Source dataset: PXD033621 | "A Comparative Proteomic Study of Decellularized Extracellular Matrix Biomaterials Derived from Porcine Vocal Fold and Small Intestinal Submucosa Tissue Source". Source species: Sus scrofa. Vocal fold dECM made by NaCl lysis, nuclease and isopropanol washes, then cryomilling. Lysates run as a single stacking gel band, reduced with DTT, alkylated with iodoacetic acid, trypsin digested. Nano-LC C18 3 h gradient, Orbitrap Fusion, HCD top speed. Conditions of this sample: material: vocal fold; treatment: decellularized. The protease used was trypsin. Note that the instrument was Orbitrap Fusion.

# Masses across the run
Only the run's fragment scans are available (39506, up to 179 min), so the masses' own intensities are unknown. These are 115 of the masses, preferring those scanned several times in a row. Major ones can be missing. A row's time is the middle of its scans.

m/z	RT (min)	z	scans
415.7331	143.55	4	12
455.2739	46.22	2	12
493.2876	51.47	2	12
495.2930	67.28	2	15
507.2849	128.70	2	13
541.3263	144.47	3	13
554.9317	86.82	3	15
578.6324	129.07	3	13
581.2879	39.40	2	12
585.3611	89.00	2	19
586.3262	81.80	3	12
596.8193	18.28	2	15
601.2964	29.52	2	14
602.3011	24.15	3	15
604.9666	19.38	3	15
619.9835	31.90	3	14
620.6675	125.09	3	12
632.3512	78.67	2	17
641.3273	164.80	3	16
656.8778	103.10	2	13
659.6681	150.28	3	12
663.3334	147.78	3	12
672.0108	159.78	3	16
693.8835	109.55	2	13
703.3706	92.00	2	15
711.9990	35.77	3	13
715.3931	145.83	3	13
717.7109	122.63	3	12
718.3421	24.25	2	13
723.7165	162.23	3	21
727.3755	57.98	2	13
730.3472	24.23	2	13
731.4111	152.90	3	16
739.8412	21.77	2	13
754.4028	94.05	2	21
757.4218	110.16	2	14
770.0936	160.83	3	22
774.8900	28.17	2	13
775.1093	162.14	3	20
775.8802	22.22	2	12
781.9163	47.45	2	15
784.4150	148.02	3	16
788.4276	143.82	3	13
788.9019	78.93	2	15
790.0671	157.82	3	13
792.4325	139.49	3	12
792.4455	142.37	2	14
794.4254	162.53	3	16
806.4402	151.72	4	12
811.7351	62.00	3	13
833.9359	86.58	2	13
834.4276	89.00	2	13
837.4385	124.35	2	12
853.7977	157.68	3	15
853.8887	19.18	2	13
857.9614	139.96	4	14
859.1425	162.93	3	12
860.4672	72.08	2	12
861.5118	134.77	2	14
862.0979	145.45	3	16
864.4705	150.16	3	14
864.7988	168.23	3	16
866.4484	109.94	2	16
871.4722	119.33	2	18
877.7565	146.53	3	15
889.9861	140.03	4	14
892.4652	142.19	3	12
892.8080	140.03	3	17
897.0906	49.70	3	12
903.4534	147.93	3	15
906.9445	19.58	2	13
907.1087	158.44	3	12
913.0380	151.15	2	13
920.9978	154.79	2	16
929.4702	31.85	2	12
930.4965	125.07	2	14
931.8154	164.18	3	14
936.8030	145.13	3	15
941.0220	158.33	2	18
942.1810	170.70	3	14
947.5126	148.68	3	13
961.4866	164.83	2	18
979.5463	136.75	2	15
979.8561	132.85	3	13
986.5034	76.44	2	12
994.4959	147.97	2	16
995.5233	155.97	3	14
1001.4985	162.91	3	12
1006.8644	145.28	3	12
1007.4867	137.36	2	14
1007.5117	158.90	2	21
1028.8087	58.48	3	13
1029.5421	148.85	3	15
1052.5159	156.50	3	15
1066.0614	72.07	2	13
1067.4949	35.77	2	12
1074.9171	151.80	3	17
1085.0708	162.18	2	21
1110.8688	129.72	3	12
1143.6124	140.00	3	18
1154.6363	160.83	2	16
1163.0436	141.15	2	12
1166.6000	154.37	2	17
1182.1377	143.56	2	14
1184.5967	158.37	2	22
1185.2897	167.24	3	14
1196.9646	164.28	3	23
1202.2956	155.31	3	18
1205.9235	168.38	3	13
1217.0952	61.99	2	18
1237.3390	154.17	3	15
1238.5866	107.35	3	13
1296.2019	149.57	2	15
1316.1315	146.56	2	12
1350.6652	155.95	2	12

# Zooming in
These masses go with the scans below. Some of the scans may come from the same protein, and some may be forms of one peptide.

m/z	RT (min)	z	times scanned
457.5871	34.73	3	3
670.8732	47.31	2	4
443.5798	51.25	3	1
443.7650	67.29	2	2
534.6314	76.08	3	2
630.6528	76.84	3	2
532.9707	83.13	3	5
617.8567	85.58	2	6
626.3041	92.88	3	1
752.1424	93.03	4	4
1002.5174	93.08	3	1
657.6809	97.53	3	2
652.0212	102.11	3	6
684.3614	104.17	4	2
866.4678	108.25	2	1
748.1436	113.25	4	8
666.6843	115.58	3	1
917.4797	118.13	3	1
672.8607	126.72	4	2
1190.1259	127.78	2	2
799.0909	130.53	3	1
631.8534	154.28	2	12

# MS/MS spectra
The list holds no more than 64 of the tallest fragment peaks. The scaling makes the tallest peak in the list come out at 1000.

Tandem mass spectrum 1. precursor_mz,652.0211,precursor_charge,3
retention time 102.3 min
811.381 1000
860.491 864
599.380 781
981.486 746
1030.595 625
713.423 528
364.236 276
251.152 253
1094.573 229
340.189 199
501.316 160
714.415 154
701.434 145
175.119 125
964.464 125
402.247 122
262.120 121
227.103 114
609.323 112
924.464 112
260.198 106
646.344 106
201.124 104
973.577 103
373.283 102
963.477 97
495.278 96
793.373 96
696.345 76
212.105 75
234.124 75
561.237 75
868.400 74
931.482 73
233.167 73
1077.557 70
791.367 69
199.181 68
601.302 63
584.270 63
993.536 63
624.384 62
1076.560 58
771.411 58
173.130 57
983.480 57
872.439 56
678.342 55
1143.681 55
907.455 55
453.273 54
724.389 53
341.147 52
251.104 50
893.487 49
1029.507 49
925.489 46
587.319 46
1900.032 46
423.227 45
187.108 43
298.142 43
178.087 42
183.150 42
Marked peaks: [(212.105, "NP internal"), (227.103, "PE internal"), (234.124, "FN-CO internal"), (251.152, "b2"), (260.198, "y2"), (262.120, "FN internal"), (340.189, "PEL internal"), (341.147, "NPE internal"), (364.236, "b3"), (373.283, "y3"), (453.273, "PELL internal"), (495.278, "b4"), (599.380, "y5"), (609.323, "b5"), (646.344, "parent-NH3 3+"), (678.342, "b12 2+"), (713.423, "y6"), (793.373, "b7-H2O"), (811.381, "b7"), (860.491, "y7"), (924.464, "b8"), (963.477, "b9-H2O"), (964.464, "b9-NH3"), (973.577, "y8"), (981.486, "b9"), (1030.595, "y9"), (1076.560, "b10-H2O"), (1077.557, "b10-H2O M+1"), (1094.573, "b10"), (1143.681, "y10")]
Ranking:
#1 IHLMNSDIGLFNPELLK (confidence 0.99)

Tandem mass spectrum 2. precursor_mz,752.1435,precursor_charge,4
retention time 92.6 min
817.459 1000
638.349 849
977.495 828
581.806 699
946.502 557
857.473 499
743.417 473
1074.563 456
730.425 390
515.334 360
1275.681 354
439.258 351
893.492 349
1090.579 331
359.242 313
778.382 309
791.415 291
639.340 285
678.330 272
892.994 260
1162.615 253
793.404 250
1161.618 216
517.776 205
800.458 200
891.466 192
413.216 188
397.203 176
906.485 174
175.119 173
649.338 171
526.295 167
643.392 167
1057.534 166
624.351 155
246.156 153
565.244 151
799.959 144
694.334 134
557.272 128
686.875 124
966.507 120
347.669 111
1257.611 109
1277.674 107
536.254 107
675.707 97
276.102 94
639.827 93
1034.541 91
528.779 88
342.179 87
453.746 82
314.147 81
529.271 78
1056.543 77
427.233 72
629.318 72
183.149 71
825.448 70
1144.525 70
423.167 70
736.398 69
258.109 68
Marked peaks: [(175.119, "y1"), (246.156, "y2"), (258.109, "QE internal"), (276.102, "M(+15.99)Q internal"), (347.669, "b6 2+"), (359.242, "y3"), (397.203, "b7 2+"), (439.258, "PLLD internal"), (453.746, "b8 2+"), (515.334, "y5"), (517.776, "b9 2+"), (528.779, "y10-H2O 2+"), (529.271, "y10-NH3 2+"), (557.272, "b5"), (581.806, "b10 2+"), (638.349, "b11 2+"), (643.392, "y6"), (686.875, "b12 2+"), (694.334, "b6"), (730.425, "y7"), (743.417, "b13 2+"), (793.404, "b7"), (799.959, "b14 2+"), (800.458, "b14 2+ M+1"), (817.459, "y8"), (857.473, "b15 2+"), (892.994, "b16 2+"), (893.492, "b16 2+ M+1"), (906.485, "b8"), (946.502, "y9"), (966.507, "b17 2+"), (1034.541, "b9"), (1056.543, "y10-H2O"), (1057.534, "y10-NH3"), (1074.563, "y10"), (1275.681, "b11")]
Ranking:
#1 DRDAVHVLQQLPLLDAM(+15.99)QESSQGVLAR (confidence 0.99)

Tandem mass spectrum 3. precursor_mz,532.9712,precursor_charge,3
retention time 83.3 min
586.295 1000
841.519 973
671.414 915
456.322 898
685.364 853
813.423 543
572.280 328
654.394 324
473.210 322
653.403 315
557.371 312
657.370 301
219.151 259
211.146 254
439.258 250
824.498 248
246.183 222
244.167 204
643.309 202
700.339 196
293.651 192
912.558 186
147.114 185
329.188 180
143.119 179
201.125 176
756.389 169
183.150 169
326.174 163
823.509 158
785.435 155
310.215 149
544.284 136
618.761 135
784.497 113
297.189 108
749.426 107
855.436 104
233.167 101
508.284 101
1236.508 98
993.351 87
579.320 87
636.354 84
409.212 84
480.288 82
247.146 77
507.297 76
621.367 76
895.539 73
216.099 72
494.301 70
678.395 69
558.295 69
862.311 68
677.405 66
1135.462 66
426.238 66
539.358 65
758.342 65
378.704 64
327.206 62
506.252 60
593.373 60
Marked peaks: [(147.114, "y1"), (183.150, "a2"), (211.146, "b2"), (216.099, "NT internal"), (246.183, "y2"), (310.215, "PLV internal"), (326.174, "PLD internal"), (327.206, "y6-H2O 2+"), (426.238, "LNTP internal"), (439.258, "b4"), (456.322, "y4"), (473.210, "PLDM(+15.99) internal"), (539.358, "y5-H2O"), (557.371, "y5"), (572.280, "PLDM(+15.99)V internal"), (586.295, "b5"), (621.367, "b6-CH4SO"), (653.403, "y6-H2O"), (657.370, "a6"), (671.414, "y6"), (685.364, "b6"), (749.426, "b8-CH4SO"), (784.497, "y7"), (813.423, "b8"), (823.509, "y8-H2O"), (824.498, "y8-NH3"), (841.519, "y8"), (895.539, "y9-NH3"), (912.558, "y9")]
Ranking:
#1 IPLDM(+15.99)VAGLNTPLVK (confidence 0.98)

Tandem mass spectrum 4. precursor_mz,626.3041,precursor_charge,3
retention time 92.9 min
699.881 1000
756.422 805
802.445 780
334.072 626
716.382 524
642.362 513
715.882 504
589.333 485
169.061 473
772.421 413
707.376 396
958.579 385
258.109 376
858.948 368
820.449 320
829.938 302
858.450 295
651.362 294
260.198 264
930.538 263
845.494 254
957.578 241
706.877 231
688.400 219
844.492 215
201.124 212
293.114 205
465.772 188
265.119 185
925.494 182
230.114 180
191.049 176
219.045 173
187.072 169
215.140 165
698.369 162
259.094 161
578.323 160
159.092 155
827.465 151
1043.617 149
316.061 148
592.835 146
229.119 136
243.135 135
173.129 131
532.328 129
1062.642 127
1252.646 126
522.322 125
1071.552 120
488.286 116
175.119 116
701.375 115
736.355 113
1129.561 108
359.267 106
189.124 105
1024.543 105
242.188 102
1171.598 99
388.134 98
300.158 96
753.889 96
Marked peaks: [(173.129, "VT-CO internal"), (191.049, "a2"), (201.124, "VT internal"), (215.140, "LE-CO internal"), (219.045, "b2"), (229.119, "DL internal"), (242.188, "y2-H2O"), (243.135, "LE internal"), (259.094, "EE internal"), (260.198, "y2"), (316.061, "b3-H2O"), (334.072, "b3"), (388.134, "EEE internal"), (465.772, "y8 2+"), (488.286, "y4"), (522.322, "y9 2+"), (578.323, "y10-NH3 2+"), (589.333, "y5"), (642.362, "y11-H2O 2+"), (651.362, "y11 2+"), (688.400, "y6"), (706.877, "y12-H2O 2+"), (707.376, "y12-H2O 2+ M+1"), (715.882, "y12 2+"), (716.382, "y12 2+ M+1"), (772.421, "y13 2+"), (802.445, "y7"), (829.938, "y14 2+"), (858.450, "y15 2+"), (858.948, "y15 2+ M+1"), (930.538, "y8"), (1043.617, "y9")]
Ranking:
#1 C(+58.01)GDLEEELKNVTNNLK (confidence 0.99)

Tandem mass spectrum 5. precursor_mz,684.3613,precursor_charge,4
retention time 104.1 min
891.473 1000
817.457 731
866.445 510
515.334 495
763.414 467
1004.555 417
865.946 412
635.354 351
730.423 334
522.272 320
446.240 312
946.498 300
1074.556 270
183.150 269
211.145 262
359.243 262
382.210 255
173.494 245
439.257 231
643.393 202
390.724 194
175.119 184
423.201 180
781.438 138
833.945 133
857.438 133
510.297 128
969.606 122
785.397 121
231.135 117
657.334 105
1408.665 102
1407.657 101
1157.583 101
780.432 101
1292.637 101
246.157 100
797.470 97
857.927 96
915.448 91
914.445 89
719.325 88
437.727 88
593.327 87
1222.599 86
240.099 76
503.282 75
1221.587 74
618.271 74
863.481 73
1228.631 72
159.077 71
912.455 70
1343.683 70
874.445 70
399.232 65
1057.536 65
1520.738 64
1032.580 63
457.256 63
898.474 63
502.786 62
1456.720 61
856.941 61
Relative to scan 2, the neutral mass is about 271.13 Da lighter. The peaks in common include that scan's y2, y3, y5, y6, y7, y8, y9 and y10. Moved by the same mass, divided by the ion's charge: scan 2's b6 to 423.201 (b4 here), b7 to 522.272 (b5 here), b8 to 635.354 (b6 here), b9 to 763.414 (b7 here), b9 2+ to 382.210 (b7 2+ here).
Marked peaks: [(159.077, "a2"), (175.119, "y1"), (183.150, "LP-CO internal"), (211.145, "LP internal"), (246.157, "y2"), (359.243, "y3"), (382.210, "b7 2+"), (423.201, "b4"), (437.727, "b8-NH3 2+"), (439.257, "PLLD internal"), (446.240, "b8 2+"), (502.786, "b9 2+"), (510.297, "PLLDA internal"), (515.334, "y5"), (522.272, "b5"), (635.354, "b6"), (643.393, "y6"), (657.334, "PLLDAM(+15.99) internal"), (730.423, "y7"), (763.414, "b7"), (817.457, "y8"), (833.945, "y16-CH4SO 2+"), (856.941, "y16-H2O 2+"), (857.438, "y16-NH3 2+"), (863.481, "a8"), (865.946, "y16 2+"), (866.445, "y16 2+ M+1"), (874.445, "b8-NH3"), (891.473, "b8"), (946.498, "y9"), (1004.555, "b9"), (1057.536, "y10-NH3"), (1074.556, "y10"), (1221.587, "y11"), (1222.599, "y11 M+1"), (1228.631, "y12-CH4SO"), (1292.637, "y12"), (1407.657, "y13"), (1408.665, "y13 M+1"), (1520.738, "y14")]
Ranking:
#1 DAVHVLQQLPLLDAM(+15.99)QESSQGVLAR (confidence 0.99)

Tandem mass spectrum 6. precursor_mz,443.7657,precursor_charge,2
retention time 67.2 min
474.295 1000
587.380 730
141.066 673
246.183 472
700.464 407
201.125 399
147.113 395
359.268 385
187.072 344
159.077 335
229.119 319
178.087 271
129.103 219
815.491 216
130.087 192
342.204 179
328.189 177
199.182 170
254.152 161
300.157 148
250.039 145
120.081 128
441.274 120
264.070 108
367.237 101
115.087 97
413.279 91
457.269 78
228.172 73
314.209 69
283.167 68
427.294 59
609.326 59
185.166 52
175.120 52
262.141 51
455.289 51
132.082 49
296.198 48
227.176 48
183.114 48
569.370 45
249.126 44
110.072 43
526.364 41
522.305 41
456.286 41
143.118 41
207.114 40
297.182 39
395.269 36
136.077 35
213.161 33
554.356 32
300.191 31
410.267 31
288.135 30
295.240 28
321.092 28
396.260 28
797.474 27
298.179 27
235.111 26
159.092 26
Marked peaks: [(129.103, "y1-H2O"), (130.087, "y1-NH3"), (147.113, "y1"), (159.077, "a2"), (185.166, "LV-CO internal"), (187.072, "b2"), (199.182, "LL-CO internal"), (201.125, "DL-CO internal"), (213.161, "LV internal"), (227.176, "LL internal"), (228.172, "y2-H2O"), (229.119, "DL internal"), (246.183, "y2"), (300.157, "b3"), (328.189, "N(+0.98)LV internal"), (342.204, "DLL internal"), (359.268, "y3"), (441.274, "LN(+0.98)LV internal"), (455.289, "LLN(+0.98)L internal"), (456.286, "y4-H2O"), (457.269, "y4-NH3"), (474.295, "y4"), (587.380, "y5"), (700.464, "y6"), (797.474, "y7-H2O"), (815.491, "y7")]
Ranking:
#1 ADLLN(+0.98)LVK (confidence 0.99)

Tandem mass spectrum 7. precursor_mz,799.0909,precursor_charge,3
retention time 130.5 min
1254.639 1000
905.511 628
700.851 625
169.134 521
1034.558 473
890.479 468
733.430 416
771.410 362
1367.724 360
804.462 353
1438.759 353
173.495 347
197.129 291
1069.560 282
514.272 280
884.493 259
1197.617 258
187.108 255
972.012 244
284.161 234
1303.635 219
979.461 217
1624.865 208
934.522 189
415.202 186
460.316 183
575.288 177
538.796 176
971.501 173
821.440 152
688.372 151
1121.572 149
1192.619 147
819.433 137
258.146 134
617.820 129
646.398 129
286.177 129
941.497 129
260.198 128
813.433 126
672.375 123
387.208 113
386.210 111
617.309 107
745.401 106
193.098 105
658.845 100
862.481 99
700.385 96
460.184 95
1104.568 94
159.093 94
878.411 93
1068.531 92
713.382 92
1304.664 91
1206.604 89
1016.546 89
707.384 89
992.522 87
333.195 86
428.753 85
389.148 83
Marked peaks: [(159.093, "immonium W"), (169.134, "PV-CO internal"), (187.108, "VS internal"), (197.129, "PV internal"), (258.146, "b3"), (260.198, "y2"), (284.161, "PVS internal"), (286.177, "VK(+58.01) internal"), (415.202, "PVSM internal"), (460.316, "y4"), (514.272, "PVSMV internal"), (646.398, "y5"), (713.382, "y19 3+"), (733.430, "y6"), (771.410, "b8"), (804.462, "y7"), (862.481, "y15 2+"), (905.511, "y8"), (971.501, "y17 2+"), (1016.546, "y9-H2O"), (1034.558, "y9"), (1068.531, "b20 2+"), (1069.560, "y19 2+"), (1197.617, "y10"), (1254.639, "y11"), (1367.724, "y12"), (1438.759, "y13"), (1624.865, "y14")]
Ranking:
#1 SGIPVSMVK(+58.01)ALGYETASWSLIK (confidence 0.75)

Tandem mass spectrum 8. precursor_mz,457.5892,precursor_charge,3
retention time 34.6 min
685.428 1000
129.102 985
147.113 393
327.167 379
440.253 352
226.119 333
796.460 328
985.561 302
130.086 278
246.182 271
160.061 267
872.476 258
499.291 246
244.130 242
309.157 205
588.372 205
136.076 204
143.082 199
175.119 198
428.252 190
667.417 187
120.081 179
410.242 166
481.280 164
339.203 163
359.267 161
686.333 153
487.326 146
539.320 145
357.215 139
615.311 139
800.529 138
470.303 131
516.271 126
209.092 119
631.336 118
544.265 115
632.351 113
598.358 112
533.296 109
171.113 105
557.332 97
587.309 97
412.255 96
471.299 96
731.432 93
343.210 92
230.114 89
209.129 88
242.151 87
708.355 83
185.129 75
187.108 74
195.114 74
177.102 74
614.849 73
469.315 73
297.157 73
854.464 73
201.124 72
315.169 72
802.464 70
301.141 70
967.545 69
Marked peaks: no ion series assigned
Ranking: no peptide assigned

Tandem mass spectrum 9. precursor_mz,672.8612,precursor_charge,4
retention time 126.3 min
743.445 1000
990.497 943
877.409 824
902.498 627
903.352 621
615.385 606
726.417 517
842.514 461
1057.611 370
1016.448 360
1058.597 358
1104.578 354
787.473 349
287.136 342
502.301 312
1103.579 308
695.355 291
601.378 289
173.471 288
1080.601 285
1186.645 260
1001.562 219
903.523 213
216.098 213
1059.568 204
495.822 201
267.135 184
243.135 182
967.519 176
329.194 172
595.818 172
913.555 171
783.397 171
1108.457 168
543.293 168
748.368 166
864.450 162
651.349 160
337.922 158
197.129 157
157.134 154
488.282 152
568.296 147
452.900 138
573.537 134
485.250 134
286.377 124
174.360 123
Marked peaks: [(216.098, "SQ internal"), (243.135, "LE internal"), (287.136, "SQA internal"), (502.301, "y5"), (543.293, "b9-H2O 2+"), (595.818, "b10 2+"), (615.385, "y6"), (695.355, "b12 2+"), (726.417, "y7-NH3"), (743.445, "y7"), (748.368, "b6"), (842.514, "y8"), (877.409, "b7"), (913.555, "y9"), (990.497, "b8"), (1057.611, "y11"), (1103.579, "b9"), (1104.578, "b9 M+1"), (1186.645, "y12")]
Ranking:
#1 SDRLEFELLSQAIEGSAVQLNLGAK (confidence 0.99)

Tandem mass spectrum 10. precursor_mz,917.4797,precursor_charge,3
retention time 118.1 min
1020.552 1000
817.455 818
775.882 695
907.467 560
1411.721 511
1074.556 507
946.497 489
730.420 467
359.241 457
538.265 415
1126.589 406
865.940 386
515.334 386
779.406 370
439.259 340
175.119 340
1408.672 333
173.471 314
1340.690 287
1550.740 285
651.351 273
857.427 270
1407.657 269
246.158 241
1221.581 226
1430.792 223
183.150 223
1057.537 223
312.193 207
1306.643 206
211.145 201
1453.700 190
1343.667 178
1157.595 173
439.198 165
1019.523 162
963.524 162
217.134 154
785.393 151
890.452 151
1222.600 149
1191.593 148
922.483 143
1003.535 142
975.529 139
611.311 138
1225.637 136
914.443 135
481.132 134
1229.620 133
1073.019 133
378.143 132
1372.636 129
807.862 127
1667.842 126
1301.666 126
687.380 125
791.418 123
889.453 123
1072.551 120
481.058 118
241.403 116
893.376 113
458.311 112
Relative to scan 5, the neutral mass is about 16.00 Da heavier. Recurring here: scan 5's y5, y7, y8, y9, y10, y11, y13 and y16 2+. Moved by the same mass: that scan's b4 to 439.198, b5 to 538.265, b6 to 651.351, b7 to 779.406, b8 to 907.467.
Marked peaks: [(175.119, "y1"), (183.150, "LP-CO internal"), (211.145, "LP internal"), (246.158, "y2"), (359.241, "y3"), (439.198, "b4"), (439.259, "PLLD internal"), (458.311, "y4"), (515.334, "y5"), (538.265, "b5"), (651.351, "b6"), (730.420, "y7"), (779.406, "b7"), (817.455, "y8"), (857.427, "y16-NH3 2+"), (865.940, "y16 2+"), (889.453, "b8-H2O"), (890.452, "b8-NH3"), (907.467, "b8"), (922.483, "y17 2+"), (946.497, "y9"), (1003.535, "b9-NH3"), (1020.552, "b9"), (1057.537, "y10-NH3"), (1074.556, "y10"), (1157.595, "y11-CH4SO"), (1221.581, "y11"), (1343.667, "y13-CH4SO"), (1407.657, "y13"), (1408.672, "y13 M+1")]
Ranking:
#1 DAVH(+15.99)VLQQLPLLDAM(+15.99)QESSQGVLAR (confidence 0.70)

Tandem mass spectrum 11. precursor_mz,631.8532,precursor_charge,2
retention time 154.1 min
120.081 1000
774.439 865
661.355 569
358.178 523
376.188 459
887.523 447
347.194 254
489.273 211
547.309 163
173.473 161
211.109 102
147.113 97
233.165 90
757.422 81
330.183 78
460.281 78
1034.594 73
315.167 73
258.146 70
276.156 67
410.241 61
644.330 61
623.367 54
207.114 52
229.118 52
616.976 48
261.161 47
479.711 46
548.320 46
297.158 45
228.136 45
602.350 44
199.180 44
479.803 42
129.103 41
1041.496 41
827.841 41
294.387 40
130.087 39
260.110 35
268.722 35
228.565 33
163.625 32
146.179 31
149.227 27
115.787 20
Marked peaks: [(120.081, "immonium F"), (129.103, "y1-H2O"), (130.087, "y1-NH3"), (147.113, "y1"), (211.109, "b2-H2O"), (228.136, "LN internal"), (229.118, "b2"), (233.165, "FL-CO internal"), (258.146, "y2-H2O"), (261.161, "FL internal"), (276.156, "y2"), (297.158, "LNS-H2O internal"), (315.167, "LNS internal"), (347.194, "y3"), (358.178, "b3-H2O"), (376.188, "b3"), (460.281, "y4"), (489.273, "b4"), (547.309, "y5"), (644.330, "y6-NH3"), (661.355, "y6"), (774.439, "y7"), (887.523, "y8"), (1034.594, "y9")]
Ranking:
#1 (+27.99)-LSFLLNSIAEK (confidence 0.85)

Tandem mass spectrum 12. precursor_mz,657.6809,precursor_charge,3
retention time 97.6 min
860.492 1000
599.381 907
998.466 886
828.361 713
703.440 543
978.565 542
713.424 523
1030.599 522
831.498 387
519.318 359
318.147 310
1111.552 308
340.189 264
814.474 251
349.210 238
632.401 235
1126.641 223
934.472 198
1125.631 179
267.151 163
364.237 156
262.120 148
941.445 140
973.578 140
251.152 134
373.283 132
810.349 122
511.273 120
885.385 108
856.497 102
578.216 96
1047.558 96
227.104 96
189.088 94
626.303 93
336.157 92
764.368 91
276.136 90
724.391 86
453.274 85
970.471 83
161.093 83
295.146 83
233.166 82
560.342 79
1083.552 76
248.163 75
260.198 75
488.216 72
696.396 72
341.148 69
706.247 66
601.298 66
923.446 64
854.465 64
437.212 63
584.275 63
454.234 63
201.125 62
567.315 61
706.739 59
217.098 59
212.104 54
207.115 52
Compared with scan 1, the neutral mass is about 16.98 Da heavier. Recurring here: scan 1's b3, y2, y3, y5, y6, y7, y8 and y9. Moved by the same mass: scan 1's b5 to 626.303, b7 to 828.361, b8 to 941.445, b9 to 998.466, b10 to 1111.552.
Marked peaks: [(212.104, "NP internal"), (227.104, "PE internal"), (251.152, "b2"), (260.198, "y2"), (262.120, "FN internal"), (340.189, "PEL internal"), (341.148, "NPE internal"), (364.237, "b3"), (373.283, "y3"), (453.274, "PELL internal"), (454.234, "NPEL internal"), (488.216, "FNPE internal"), (511.273, "b4"), (599.381, "y5"), (626.303, "b5"), (696.396, "y6-NH3"), (713.424, "y6"), (810.349, "b7-H2O"), (828.361, "b7"), (860.492, "y7"), (934.472, "b9-CH4SO"), (941.445, "b8"), (970.471, "a9"), (973.578, "y8"), (998.466, "b9"), (1030.599, "y9"), (1047.558, "b10-CH4SO"), (1083.552, "a10"), (1111.552, "b10")]
Ranking:
#1 IHLM(+15.99)N(+0.98)SDIGLFNPELLK (confidence 0.98)

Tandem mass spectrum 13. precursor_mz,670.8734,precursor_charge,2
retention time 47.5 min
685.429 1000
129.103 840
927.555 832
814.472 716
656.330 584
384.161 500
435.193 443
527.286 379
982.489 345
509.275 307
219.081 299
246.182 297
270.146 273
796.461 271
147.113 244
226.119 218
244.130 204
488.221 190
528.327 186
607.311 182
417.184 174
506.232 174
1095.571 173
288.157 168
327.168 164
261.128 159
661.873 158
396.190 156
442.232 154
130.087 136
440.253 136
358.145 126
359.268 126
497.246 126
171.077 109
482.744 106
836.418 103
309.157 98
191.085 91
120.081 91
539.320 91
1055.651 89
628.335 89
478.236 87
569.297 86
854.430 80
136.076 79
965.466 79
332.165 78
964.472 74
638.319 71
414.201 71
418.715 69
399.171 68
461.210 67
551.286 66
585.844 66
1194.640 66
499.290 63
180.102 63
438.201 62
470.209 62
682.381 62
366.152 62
Marked peaks: [(129.103, "y1-H2O"), (130.087, "y1-NH3"), (147.113, "y1"), (171.077, "b2"), (244.130, "DK internal"), (246.182, "y2"), (309.157, "PTQ-H2O internal"), (327.168, "PTQ internal"), (359.268, "y3"), (396.190, "b4-H2O"), (414.201, "b4"), (418.715, "b8-H2O 2+"), (440.253, "PTQI internal"), (482.744, "b9-H2O 2+"), (499.290, "a5"), (509.275, "b5-H2O"), (527.286, "b5"), (528.327, "y9 2+"), (539.320, "PTQIV internal"), (585.844, "y10 2+"), (628.335, "a6"), (638.319, "b6-H2O"), (656.330, "b6"), (661.873, "parent-H2O 2+"), (685.429, "y6"), (796.461, "y7-H2O"), (814.472, "y7"), (836.418, "b8-H2O"), (854.430, "b8"), (927.555, "y8"), (964.472, "b9-H2O"), (965.466, "b9-NH3"), (982.489, "b9"), (1055.651, "y9"), (1095.571, "b10"), (1194.640, "b11")]
Ranking:
#1 (+27.99)-AADKLEPTQIVK (confidence 0.75)

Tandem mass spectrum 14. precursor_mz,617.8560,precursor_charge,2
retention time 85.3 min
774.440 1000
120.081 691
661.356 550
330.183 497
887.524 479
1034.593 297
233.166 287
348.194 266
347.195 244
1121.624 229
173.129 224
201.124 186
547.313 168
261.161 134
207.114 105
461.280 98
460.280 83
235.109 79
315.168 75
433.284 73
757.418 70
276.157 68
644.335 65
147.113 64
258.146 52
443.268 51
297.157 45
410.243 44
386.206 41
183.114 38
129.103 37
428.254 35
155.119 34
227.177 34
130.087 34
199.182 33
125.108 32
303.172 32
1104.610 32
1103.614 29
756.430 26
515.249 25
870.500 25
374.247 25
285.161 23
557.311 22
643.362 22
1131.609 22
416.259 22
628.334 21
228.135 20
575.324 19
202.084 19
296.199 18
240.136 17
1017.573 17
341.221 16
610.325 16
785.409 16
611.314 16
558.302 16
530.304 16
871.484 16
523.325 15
Compared with scan 11, the neutral mass is about 27.99 Da lighter. The peaks in common include scan 11's y2, y3, y4, y5, y6, y7, y8 and y9. Moved by the same mass: that scan's b2 to 201.124, b3 to 348.194, b4 to 461.280.
Marked peaks: [(120.081, "immonium F"), (129.103, "y1-H2O"), (130.087, "y1-NH3"), (147.113, "y1"), (173.129, "a2"), (183.114, "b2-H2O"), (199.182, "LL-CO internal"), (201.124, "b2"), (202.084, "NS internal"), (207.114, "SF-CO internal"), (227.177, "LL internal"), (228.135, "LN internal"), (233.166, "FL-CO internal"), (235.109, "SF internal"), (258.146, "y2-H2O"), (261.161, "FL internal"), (276.157, "y2"), (297.157, "LNS-H2O internal"), (315.168, "LNS internal"), (330.183, "b3-H2O"), (341.221, "LLN internal"), (347.195, "y3"), (348.194, "b3"), (374.247, "FLL internal"), (386.206, "NSIA internal"), (428.254, "LLNS internal"), (433.284, "a4"), (443.268, "b4-H2O"), (460.280, "y4"), (461.280, "b4"), (547.313, "y5"), (644.335, "y6-NH3"), (661.356, "y6"), (756.430, "y7-H2O"), (774.440, "y7"), (887.524, "y8"), (1017.573, "y9-NH3"), (1034.593, "y9"), (1103.614, "y10-H2O"), (1104.610, "y10-H2O M+1"), (1121.624, "y10")]
Ranking:
#1 LSFLLNSIAEK (confidence 0.99)

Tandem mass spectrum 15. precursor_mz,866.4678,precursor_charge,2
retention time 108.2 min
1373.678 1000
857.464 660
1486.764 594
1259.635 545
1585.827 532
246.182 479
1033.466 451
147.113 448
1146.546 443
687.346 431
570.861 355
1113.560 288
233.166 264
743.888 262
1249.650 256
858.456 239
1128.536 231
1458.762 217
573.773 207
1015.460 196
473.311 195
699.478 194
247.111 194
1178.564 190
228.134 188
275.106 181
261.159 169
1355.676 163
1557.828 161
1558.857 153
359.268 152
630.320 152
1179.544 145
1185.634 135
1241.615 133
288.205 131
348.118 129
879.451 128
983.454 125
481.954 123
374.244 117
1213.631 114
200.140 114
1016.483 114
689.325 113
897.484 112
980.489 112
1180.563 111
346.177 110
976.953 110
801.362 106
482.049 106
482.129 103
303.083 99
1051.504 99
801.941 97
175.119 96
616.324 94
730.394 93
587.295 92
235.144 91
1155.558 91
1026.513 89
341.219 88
Compared with scan 6, this peptide measures about 845.40 Da heavier. Shared peaks include scan 6's y1, y2 and y3.
Marked peaks: [(147.113, "y1"), (200.140, "LN-CO internal"), (228.134, "LN internal"), (246.182, "y2"), (341.219, "LLN internal"), (359.268, "y3"), (473.311, "y4"), (570.861, "y10 2+"), (573.773, "b10 2+"), (630.320, "b11 2+"), (687.346, "b12 2+"), (699.478, "y6"), (743.888, "b13 2+"), (801.941, "y14 2+"), (857.464, "parent-H2O 2+"), (1015.460, "b9-H2O"), (1033.466, "b9"), (1128.536, "b10-H2O"), (1146.546, "b10"), (1241.615, "b11-H2O"), (1259.635, "b11"), (1355.676, "b12-H2O"), (1373.678, "b12"), (1458.762, "a13"), (1486.764, "b13"), (1557.828, "a14"), (1585.827, "b14")]
Ranking:
#1 EAFEDVRADLLNLVK (confidence 0.99)

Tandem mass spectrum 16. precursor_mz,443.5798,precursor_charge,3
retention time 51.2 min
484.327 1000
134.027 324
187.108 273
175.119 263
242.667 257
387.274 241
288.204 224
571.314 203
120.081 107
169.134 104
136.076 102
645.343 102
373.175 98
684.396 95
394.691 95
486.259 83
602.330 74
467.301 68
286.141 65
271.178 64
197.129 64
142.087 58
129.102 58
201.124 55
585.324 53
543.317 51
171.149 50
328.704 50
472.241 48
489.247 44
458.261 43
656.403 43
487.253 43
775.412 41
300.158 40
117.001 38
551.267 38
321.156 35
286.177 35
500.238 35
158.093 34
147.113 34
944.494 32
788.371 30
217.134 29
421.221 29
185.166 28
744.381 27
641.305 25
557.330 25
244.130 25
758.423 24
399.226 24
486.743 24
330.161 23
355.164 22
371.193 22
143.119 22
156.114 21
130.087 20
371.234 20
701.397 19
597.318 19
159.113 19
Marked peaks: [(158.093, "y1-NH3"), (169.134, "PV-CO internal"), (171.149, "a2"), (175.119, "y1"), (197.129, "PV internal"), (242.667, "y4 2+"), (244.130, "K(+58.01)G internal"), (271.178, "y2-NH3"), (286.177, "VK(+58.01) internal"), (288.204, "y2"), (300.158, "GEL internal"), (355.164, "K(+58.01)GE-H2O internal"), (373.175, "K(+58.01)GE internal"), (387.274, "y3"), (467.301, "y4-NH3"), (472.241, "VK(+58.01)GE internal"), (484.327, "y4"), (486.259, "K(+58.01)GEL internal"), (543.317, "a5"), (571.314, "b5"), (645.343, "y5"), (656.403, "a6"), (684.396, "b6"), (758.423, "y6"), (944.494, "y8")]
Ranking:
#1 VVK(+58.01)GELC(+58.01)PVLR (confidence 0.70)

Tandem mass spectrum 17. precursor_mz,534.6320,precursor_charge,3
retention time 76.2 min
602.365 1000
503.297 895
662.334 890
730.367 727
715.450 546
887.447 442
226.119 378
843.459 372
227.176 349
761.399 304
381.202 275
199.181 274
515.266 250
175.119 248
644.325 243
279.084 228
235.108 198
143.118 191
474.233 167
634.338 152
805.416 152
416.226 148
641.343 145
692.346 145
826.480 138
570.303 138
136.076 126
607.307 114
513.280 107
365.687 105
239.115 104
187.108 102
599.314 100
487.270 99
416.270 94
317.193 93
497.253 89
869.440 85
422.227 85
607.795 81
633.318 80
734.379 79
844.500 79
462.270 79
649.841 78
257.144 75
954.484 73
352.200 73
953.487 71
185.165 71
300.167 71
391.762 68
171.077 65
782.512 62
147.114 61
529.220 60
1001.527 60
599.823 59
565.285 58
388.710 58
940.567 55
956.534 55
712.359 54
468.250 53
Marked peaks: [(136.076, "immonium Y"), (175.119, "y1"), (187.108, "VS internal"), (226.119, "PQ internal"), (239.115, "b2"), (300.167, "y3-NH3"), (317.193, "y3"), (352.200, "b3"), (462.270, "y9-NH3 2+"), (487.270, "a4"), (497.253, "b4-H2O"), (503.297, "y5"), (515.266, "b4"), (602.365, "y6"), (634.338, "a5"), (644.325, "b5-H2O"), (662.334, "b5"), (715.450, "y7"), (826.480, "y8-NH3"), (869.440, "b7-H2O"), (887.447, "b7"), (940.567, "y9")]
Ranking:
#1 HTLYFPQIVSVAAR (confidence 0.99)

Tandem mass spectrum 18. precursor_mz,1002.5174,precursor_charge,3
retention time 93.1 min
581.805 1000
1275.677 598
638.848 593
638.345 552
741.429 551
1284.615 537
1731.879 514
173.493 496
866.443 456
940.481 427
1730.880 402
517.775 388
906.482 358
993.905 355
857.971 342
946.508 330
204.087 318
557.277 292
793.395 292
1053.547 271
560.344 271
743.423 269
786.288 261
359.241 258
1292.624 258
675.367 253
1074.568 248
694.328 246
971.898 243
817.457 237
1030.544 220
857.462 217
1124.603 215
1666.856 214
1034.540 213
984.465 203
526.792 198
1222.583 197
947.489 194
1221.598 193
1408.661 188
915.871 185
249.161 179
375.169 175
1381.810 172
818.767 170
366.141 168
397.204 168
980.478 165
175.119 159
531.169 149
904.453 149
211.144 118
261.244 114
The same neutral mass as scan 2, at another charge and at about the same time. The peaks in common include that scan's b11 2+, b13 2+, b15 2+, y1, y3, y8, y9 and y10.
Marked peaks: [(175.119, "y1"), (211.144, "LP internal"), (359.241, "y3"), (397.204, "b7 2+"), (517.775, "b9 2+"), (557.277, "b5"), (581.805, "b10 2+"), (638.345, "b11 2+"), (638.848, "b11 2+ M+1"), (694.328, "b6"), (743.423, "b13 2+"), (793.395, "b7"), (817.457, "y8"), (857.462, "b15 2+"), (857.971, "b15 2+ M+1"), (906.482, "b8"), (946.508, "y9"), (1030.544, "b18 2+"), (1034.540, "b9"), (1074.568, "y10"), (1221.598, "y11"), (1275.677, "b11"), (1292.624, "y12"), (1730.880, "y16"), (1731.879, "y16 M+1")]
Ranking:
#1 DRDAVHVLQQLPLLDAM(+15.99)QESSQGVLAR (confidence 0.99)

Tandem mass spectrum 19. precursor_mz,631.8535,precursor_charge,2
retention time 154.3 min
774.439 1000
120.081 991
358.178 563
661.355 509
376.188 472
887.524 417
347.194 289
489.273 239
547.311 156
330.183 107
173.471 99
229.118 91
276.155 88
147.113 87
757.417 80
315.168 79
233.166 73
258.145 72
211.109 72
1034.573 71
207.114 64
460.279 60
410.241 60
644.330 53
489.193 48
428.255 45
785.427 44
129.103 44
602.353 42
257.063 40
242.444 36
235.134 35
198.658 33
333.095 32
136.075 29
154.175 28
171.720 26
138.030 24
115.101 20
The same precursor as scan 11 and at about the same time. Shared peaks include scan 11's y1, y2, y3, y4, y5, y6, y7 and y8.
Marked peaks: [(120.081, "immonium F"), (129.103, "y1-H2O"), (147.113, "y1"), (211.109, "b2-H2O"), (229.118, "b2"), (258.145, "y2-H2O"), (276.155, "y2"), (315.168, "LNS internal"), (347.194, "y3"), (358.178, "b3-H2O"), (376.188, "b3"), (428.255, "LLNS internal"), (460.279, "y4"), (489.273, "b4"), (547.311, "y5"), (602.353, "b5"), (644.330, "y6-NH3"), (661.355, "y6"), (757.417, "y7-NH3"), (774.439, "y7"), (785.427, "b7-H2O"), (887.524, "y8")]
Ranking:
#1 (+27.99)-LSFLLNSIAEK (confidence 0.90)

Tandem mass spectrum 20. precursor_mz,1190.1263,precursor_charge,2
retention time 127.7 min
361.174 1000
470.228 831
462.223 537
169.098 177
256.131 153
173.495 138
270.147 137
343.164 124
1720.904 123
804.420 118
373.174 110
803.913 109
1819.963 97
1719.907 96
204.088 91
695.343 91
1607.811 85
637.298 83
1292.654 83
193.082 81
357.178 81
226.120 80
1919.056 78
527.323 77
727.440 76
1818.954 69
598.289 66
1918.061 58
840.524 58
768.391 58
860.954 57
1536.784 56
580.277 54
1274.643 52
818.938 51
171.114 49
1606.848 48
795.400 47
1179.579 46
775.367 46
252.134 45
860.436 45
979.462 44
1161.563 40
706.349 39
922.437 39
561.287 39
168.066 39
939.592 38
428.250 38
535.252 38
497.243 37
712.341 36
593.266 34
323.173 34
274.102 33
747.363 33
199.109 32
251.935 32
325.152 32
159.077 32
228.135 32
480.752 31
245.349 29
Marked peaks: [(159.077, "AS internal"), (169.098, "PA internal"), (171.114, "LG internal"), (193.082, "y2"), (199.109, "TP internal"), (252.134, "TPA-H2O internal"), (256.131, "PAS internal"), (270.147, "TPA internal"), (343.164, "y4-H2O"), (357.178, "TPAS internal"), (361.174, "y4"), (428.250, "IKDA internal"), (462.223, "y5"), (561.287, "y6"), (706.349, "b7"), (768.391, "b14 2+"), (775.367, "b8-H2O"), (795.400, "b15-NH3 2+"), (803.913, "b15 2+"), (804.420, "b15 2+ M+1"), (860.436, "b16 2+"), (979.462, "b9"), (1161.563, "b11-H2O"), (1179.579, "b11"), (1274.643, "b12-H2O"), (1292.654, "b12"), (1606.848, "b15"), (1719.907, "b16"), (1720.904, "b16 M+1"), (1818.954, "b17"), (1819.963, "b17 M+1"), (1918.061, "b18"), (1919.056, "b18 M+1")]
Ranking:
#1 ALGYETASWSLIKDALVVTPASS (confidence 0.99)

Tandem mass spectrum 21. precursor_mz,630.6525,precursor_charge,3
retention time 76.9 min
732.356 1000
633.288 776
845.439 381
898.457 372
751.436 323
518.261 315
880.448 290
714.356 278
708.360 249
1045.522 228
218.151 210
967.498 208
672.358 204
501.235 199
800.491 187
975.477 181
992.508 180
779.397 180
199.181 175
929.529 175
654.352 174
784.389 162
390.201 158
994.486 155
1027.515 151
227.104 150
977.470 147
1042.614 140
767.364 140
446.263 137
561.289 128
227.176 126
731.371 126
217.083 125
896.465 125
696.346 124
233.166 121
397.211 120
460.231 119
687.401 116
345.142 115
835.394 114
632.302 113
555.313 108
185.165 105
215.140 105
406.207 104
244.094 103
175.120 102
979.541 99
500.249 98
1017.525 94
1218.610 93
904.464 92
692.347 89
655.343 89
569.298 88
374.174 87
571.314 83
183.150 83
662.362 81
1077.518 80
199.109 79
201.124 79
Marked peaks: [(199.109, "TP internal"), (199.181, "a2"), (201.124, "y2-NH3"), (215.140, "LT internal"), (217.083, "DT internal"), (218.151, "y2"), (227.104, "PE internal"), (227.176, "b2"), (244.094, "QD internal"), (345.142, "TQD internal"), (374.174, "PEF internal"), (390.201, "y4"), (501.235, "y5-NH3"), (518.261, "y5"), (571.314, "b5"), (633.288, "y6"), (654.352, "b6-H2O"), (672.358, "b6"), (732.356, "y7"), (845.439, "y8"), (880.448, "b8-H2O"), (898.457, "b8"), (975.477, "y9-NH3"), (992.508, "y9"), (1017.525, "a9"), (1027.515, "b9-H2O"), (1045.522, "b9"), (1218.610, "y11")]
Ranking:
#1 ILTQDTPEFLVDQGN(+0.98)AK (confidence 0.98)

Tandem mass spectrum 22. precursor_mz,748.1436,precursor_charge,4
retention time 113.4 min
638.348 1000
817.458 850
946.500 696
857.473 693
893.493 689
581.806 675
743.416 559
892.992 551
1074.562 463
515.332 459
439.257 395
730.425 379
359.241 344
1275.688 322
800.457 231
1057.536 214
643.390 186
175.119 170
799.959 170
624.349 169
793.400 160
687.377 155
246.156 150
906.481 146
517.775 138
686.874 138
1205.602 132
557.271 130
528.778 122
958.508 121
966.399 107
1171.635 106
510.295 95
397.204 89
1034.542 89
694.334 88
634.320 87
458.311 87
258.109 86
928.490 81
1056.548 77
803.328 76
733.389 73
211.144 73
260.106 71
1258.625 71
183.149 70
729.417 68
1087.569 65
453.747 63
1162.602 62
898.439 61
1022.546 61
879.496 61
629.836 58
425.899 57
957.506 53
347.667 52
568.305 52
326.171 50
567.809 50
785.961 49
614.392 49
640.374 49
Against scan 18, this peptide measures about 15.99 Da lighter. Recurring here: scan 18's b11 2+, b13 2+, b15 2+, y1, y3, y8, y9 and y10. Moved by the same mass, divided by the ion's charge: scan 18's b18 2+ to 1022.546, y11 to 1205.602.
Marked peaks: [(175.119, "y1"), (183.149, "LP-CO internal"), (211.144, "LP internal"), (246.156, "y2"), (258.109, "QE internal"), (260.106, "MQ internal"), (347.667, "b6 2+"), (359.241, "y3"), (397.204, "b7 2+"), (425.899, "b11 3+"), (439.257, "PLLD internal"), (453.747, "b8 2+"), (458.311, "y4"), (510.295, "PLLDA internal"), (515.332, "y5"), (517.775, "b9 2+"), (528.778, "y10-H2O 2+"), (557.271, "b5"), (581.806, "b10 2+"), (629.836, "b11-NH3 2+"), (638.348, "b11 2+"), (643.390, "y6"), (686.874, "b12 2+"), (687.377, "b12 2+ M+1"), (694.334, "b6"), (730.425, "y7"), (743.416, "b13 2+"), (793.400, "b7"), (799.959, "b14 2+"), (800.457, "b14 2+ M+1"), (817.458, "y8"), (857.473, "b15 2+"), (892.992, "b16 2+"), (893.493, "b16 2+ M+1"), (906.481, "b8"), (928.490, "y9-H2O"), (946.500, "y9"), (958.508, "b17 2+"), (1022.546, "b18 2+"), (1034.542, "b9"), (1056.548, "y10-H2O"), (1057.536, "y10-NH3"), (1074.562, "y10"), (1162.602, "b10"), (1205.602, "y11"), (1258.625, "y12-H2O"), (1275.688, "b11")]
Ranking:
#1 DRDAVHVLQQLPLLDAMQESSQGVLAR (confidence 0.99)

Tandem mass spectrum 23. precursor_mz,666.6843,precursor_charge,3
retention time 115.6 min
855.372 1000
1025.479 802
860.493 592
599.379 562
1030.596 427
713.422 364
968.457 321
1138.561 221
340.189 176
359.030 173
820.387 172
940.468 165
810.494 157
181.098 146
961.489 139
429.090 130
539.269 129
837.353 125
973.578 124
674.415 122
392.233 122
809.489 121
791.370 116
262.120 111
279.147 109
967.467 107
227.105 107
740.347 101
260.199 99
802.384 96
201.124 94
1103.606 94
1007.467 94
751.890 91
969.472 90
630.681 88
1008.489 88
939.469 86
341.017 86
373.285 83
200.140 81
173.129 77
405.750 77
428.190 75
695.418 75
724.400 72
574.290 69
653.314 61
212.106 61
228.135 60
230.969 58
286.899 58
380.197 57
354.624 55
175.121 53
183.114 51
Against scan 12, this peptide measures about 27.01 Da heavier. The peaks in common include scan 12's y2, y3, y5, y6, y7, y8 and y9. Moved by the same mass: scan 12's b5 to 653.314, b7 to 855.372, b8 to 968.457, b9 to 1025.479, b10 to 1138.561.
Marked peaks: [(212.106, "NP internal"), (227.105, "PE internal"), (260.199, "y2"), (262.120, "FN internal"), (279.147, "b2"), (340.189, "PEL internal"), (373.285, "y3"), (392.233, "b3"), (428.190, "b7 2+"), (539.269, "b4"), (599.379, "y5"), (653.314, "b5"), (695.418, "y6-H2O"), (713.422, "y6"), (740.347, "b6"), (791.370, "b7-CH4SO"), (837.353, "b7-H2O"), (855.372, "b7"), (860.493, "y7"), (940.468, "a8"), (968.457, "b8"), (973.578, "y8"), (1007.467, "b9-H2O"), (1025.479, "b9"), (1030.596, "y9"), (1138.561, "b10")]
Ranking:
#1 (+27.99)-IHLM(+15.99)NSDIGLFNPELLK (confidence 0.80)

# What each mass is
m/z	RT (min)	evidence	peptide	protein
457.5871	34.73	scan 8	unlabelled	-
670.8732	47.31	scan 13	(+27.99)-AADKLEPTQIVK (uncertain)	BPIFB1, if the peptide is right
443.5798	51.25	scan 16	VVK(+58.01)GELC(+58.01)PVLR (uncertain)	BPIFB1, if the peptide is right
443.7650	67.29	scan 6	ADLLN(+0.98)LVK	BPIFB1
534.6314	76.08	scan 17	HTLYFPQIVSVAAR	ISOC2
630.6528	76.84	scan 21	ILTQDTPEFLVDQGN(+0.98)AK	BPIFB1
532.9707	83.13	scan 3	IPLDM(+15.99)VAGLNTPLVK	BPIFB1
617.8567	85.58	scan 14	LSFLLNSIAEK	BPIFB1
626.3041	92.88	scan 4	C(+58.01)GDLEEELKNVTNNLK	TPM4
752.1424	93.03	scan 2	DRDAVHVLQQLPLLDAM(+15.99)QESSQGVLAR	BPIFB1
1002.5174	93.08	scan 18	DRDAVHVLQQLPLLDAM(+15.99)QESSQGVLAR	BPIFB1
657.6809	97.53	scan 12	IHLM(+15.99)N(+0.98)SDIGLFNPELLK	BPIFB1
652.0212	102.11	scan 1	IHLMNSDIGLFNPELLK	BPIFB1
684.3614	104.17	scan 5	DAVHVLQQLPLLDAM(+15.99)QESSQGVLAR	BPIFB1
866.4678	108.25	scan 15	EAFEDVRADLLNLVK	BPIFB1
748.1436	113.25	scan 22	DRDAVHVLQQLPLLDAMQESSQGVLAR	BPIFB1
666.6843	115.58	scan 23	(+27.99)-IHLM(+15.99)NSDIGLFNPELLK (uncertain)	BPIFB1, if the peptide is right
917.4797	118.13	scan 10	DAVH(+15.99)VLQQLPLLDAM(+15.99)QESSQGVLAR (uncertain)	BPIFB1, if the peptide is right
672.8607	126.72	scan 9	SDRLEFELLSQAIEGSAVQLNLGAK	BPIFB1
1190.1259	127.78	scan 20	ALGYETASWSLIKDALVVTPASS	BPIFB1
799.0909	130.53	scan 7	SGIPVSMVK(+58.01)ALGYETASWSLIK (uncertain)	BPIFB1, if the peptide is right
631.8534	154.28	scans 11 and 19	(+27.99)-LSFLLNSIAEK	BPIFB1

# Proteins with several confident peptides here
- Scans 1, 2, 3, 5, 6, 9, 11, 12, 14, 15, 18, 19, 20, 21 and 22: 10 peptides of BPI fold containing family B member 1 (BPIFB1, A0A8D1KXC5). These scans cover residues 46-72, 109-123, 170-180, 203-217, 224-248, 337-353, 404-420 and 450-472 of its 472 residues. Scans 7, 10, 13, 16 and 23 may belong here too.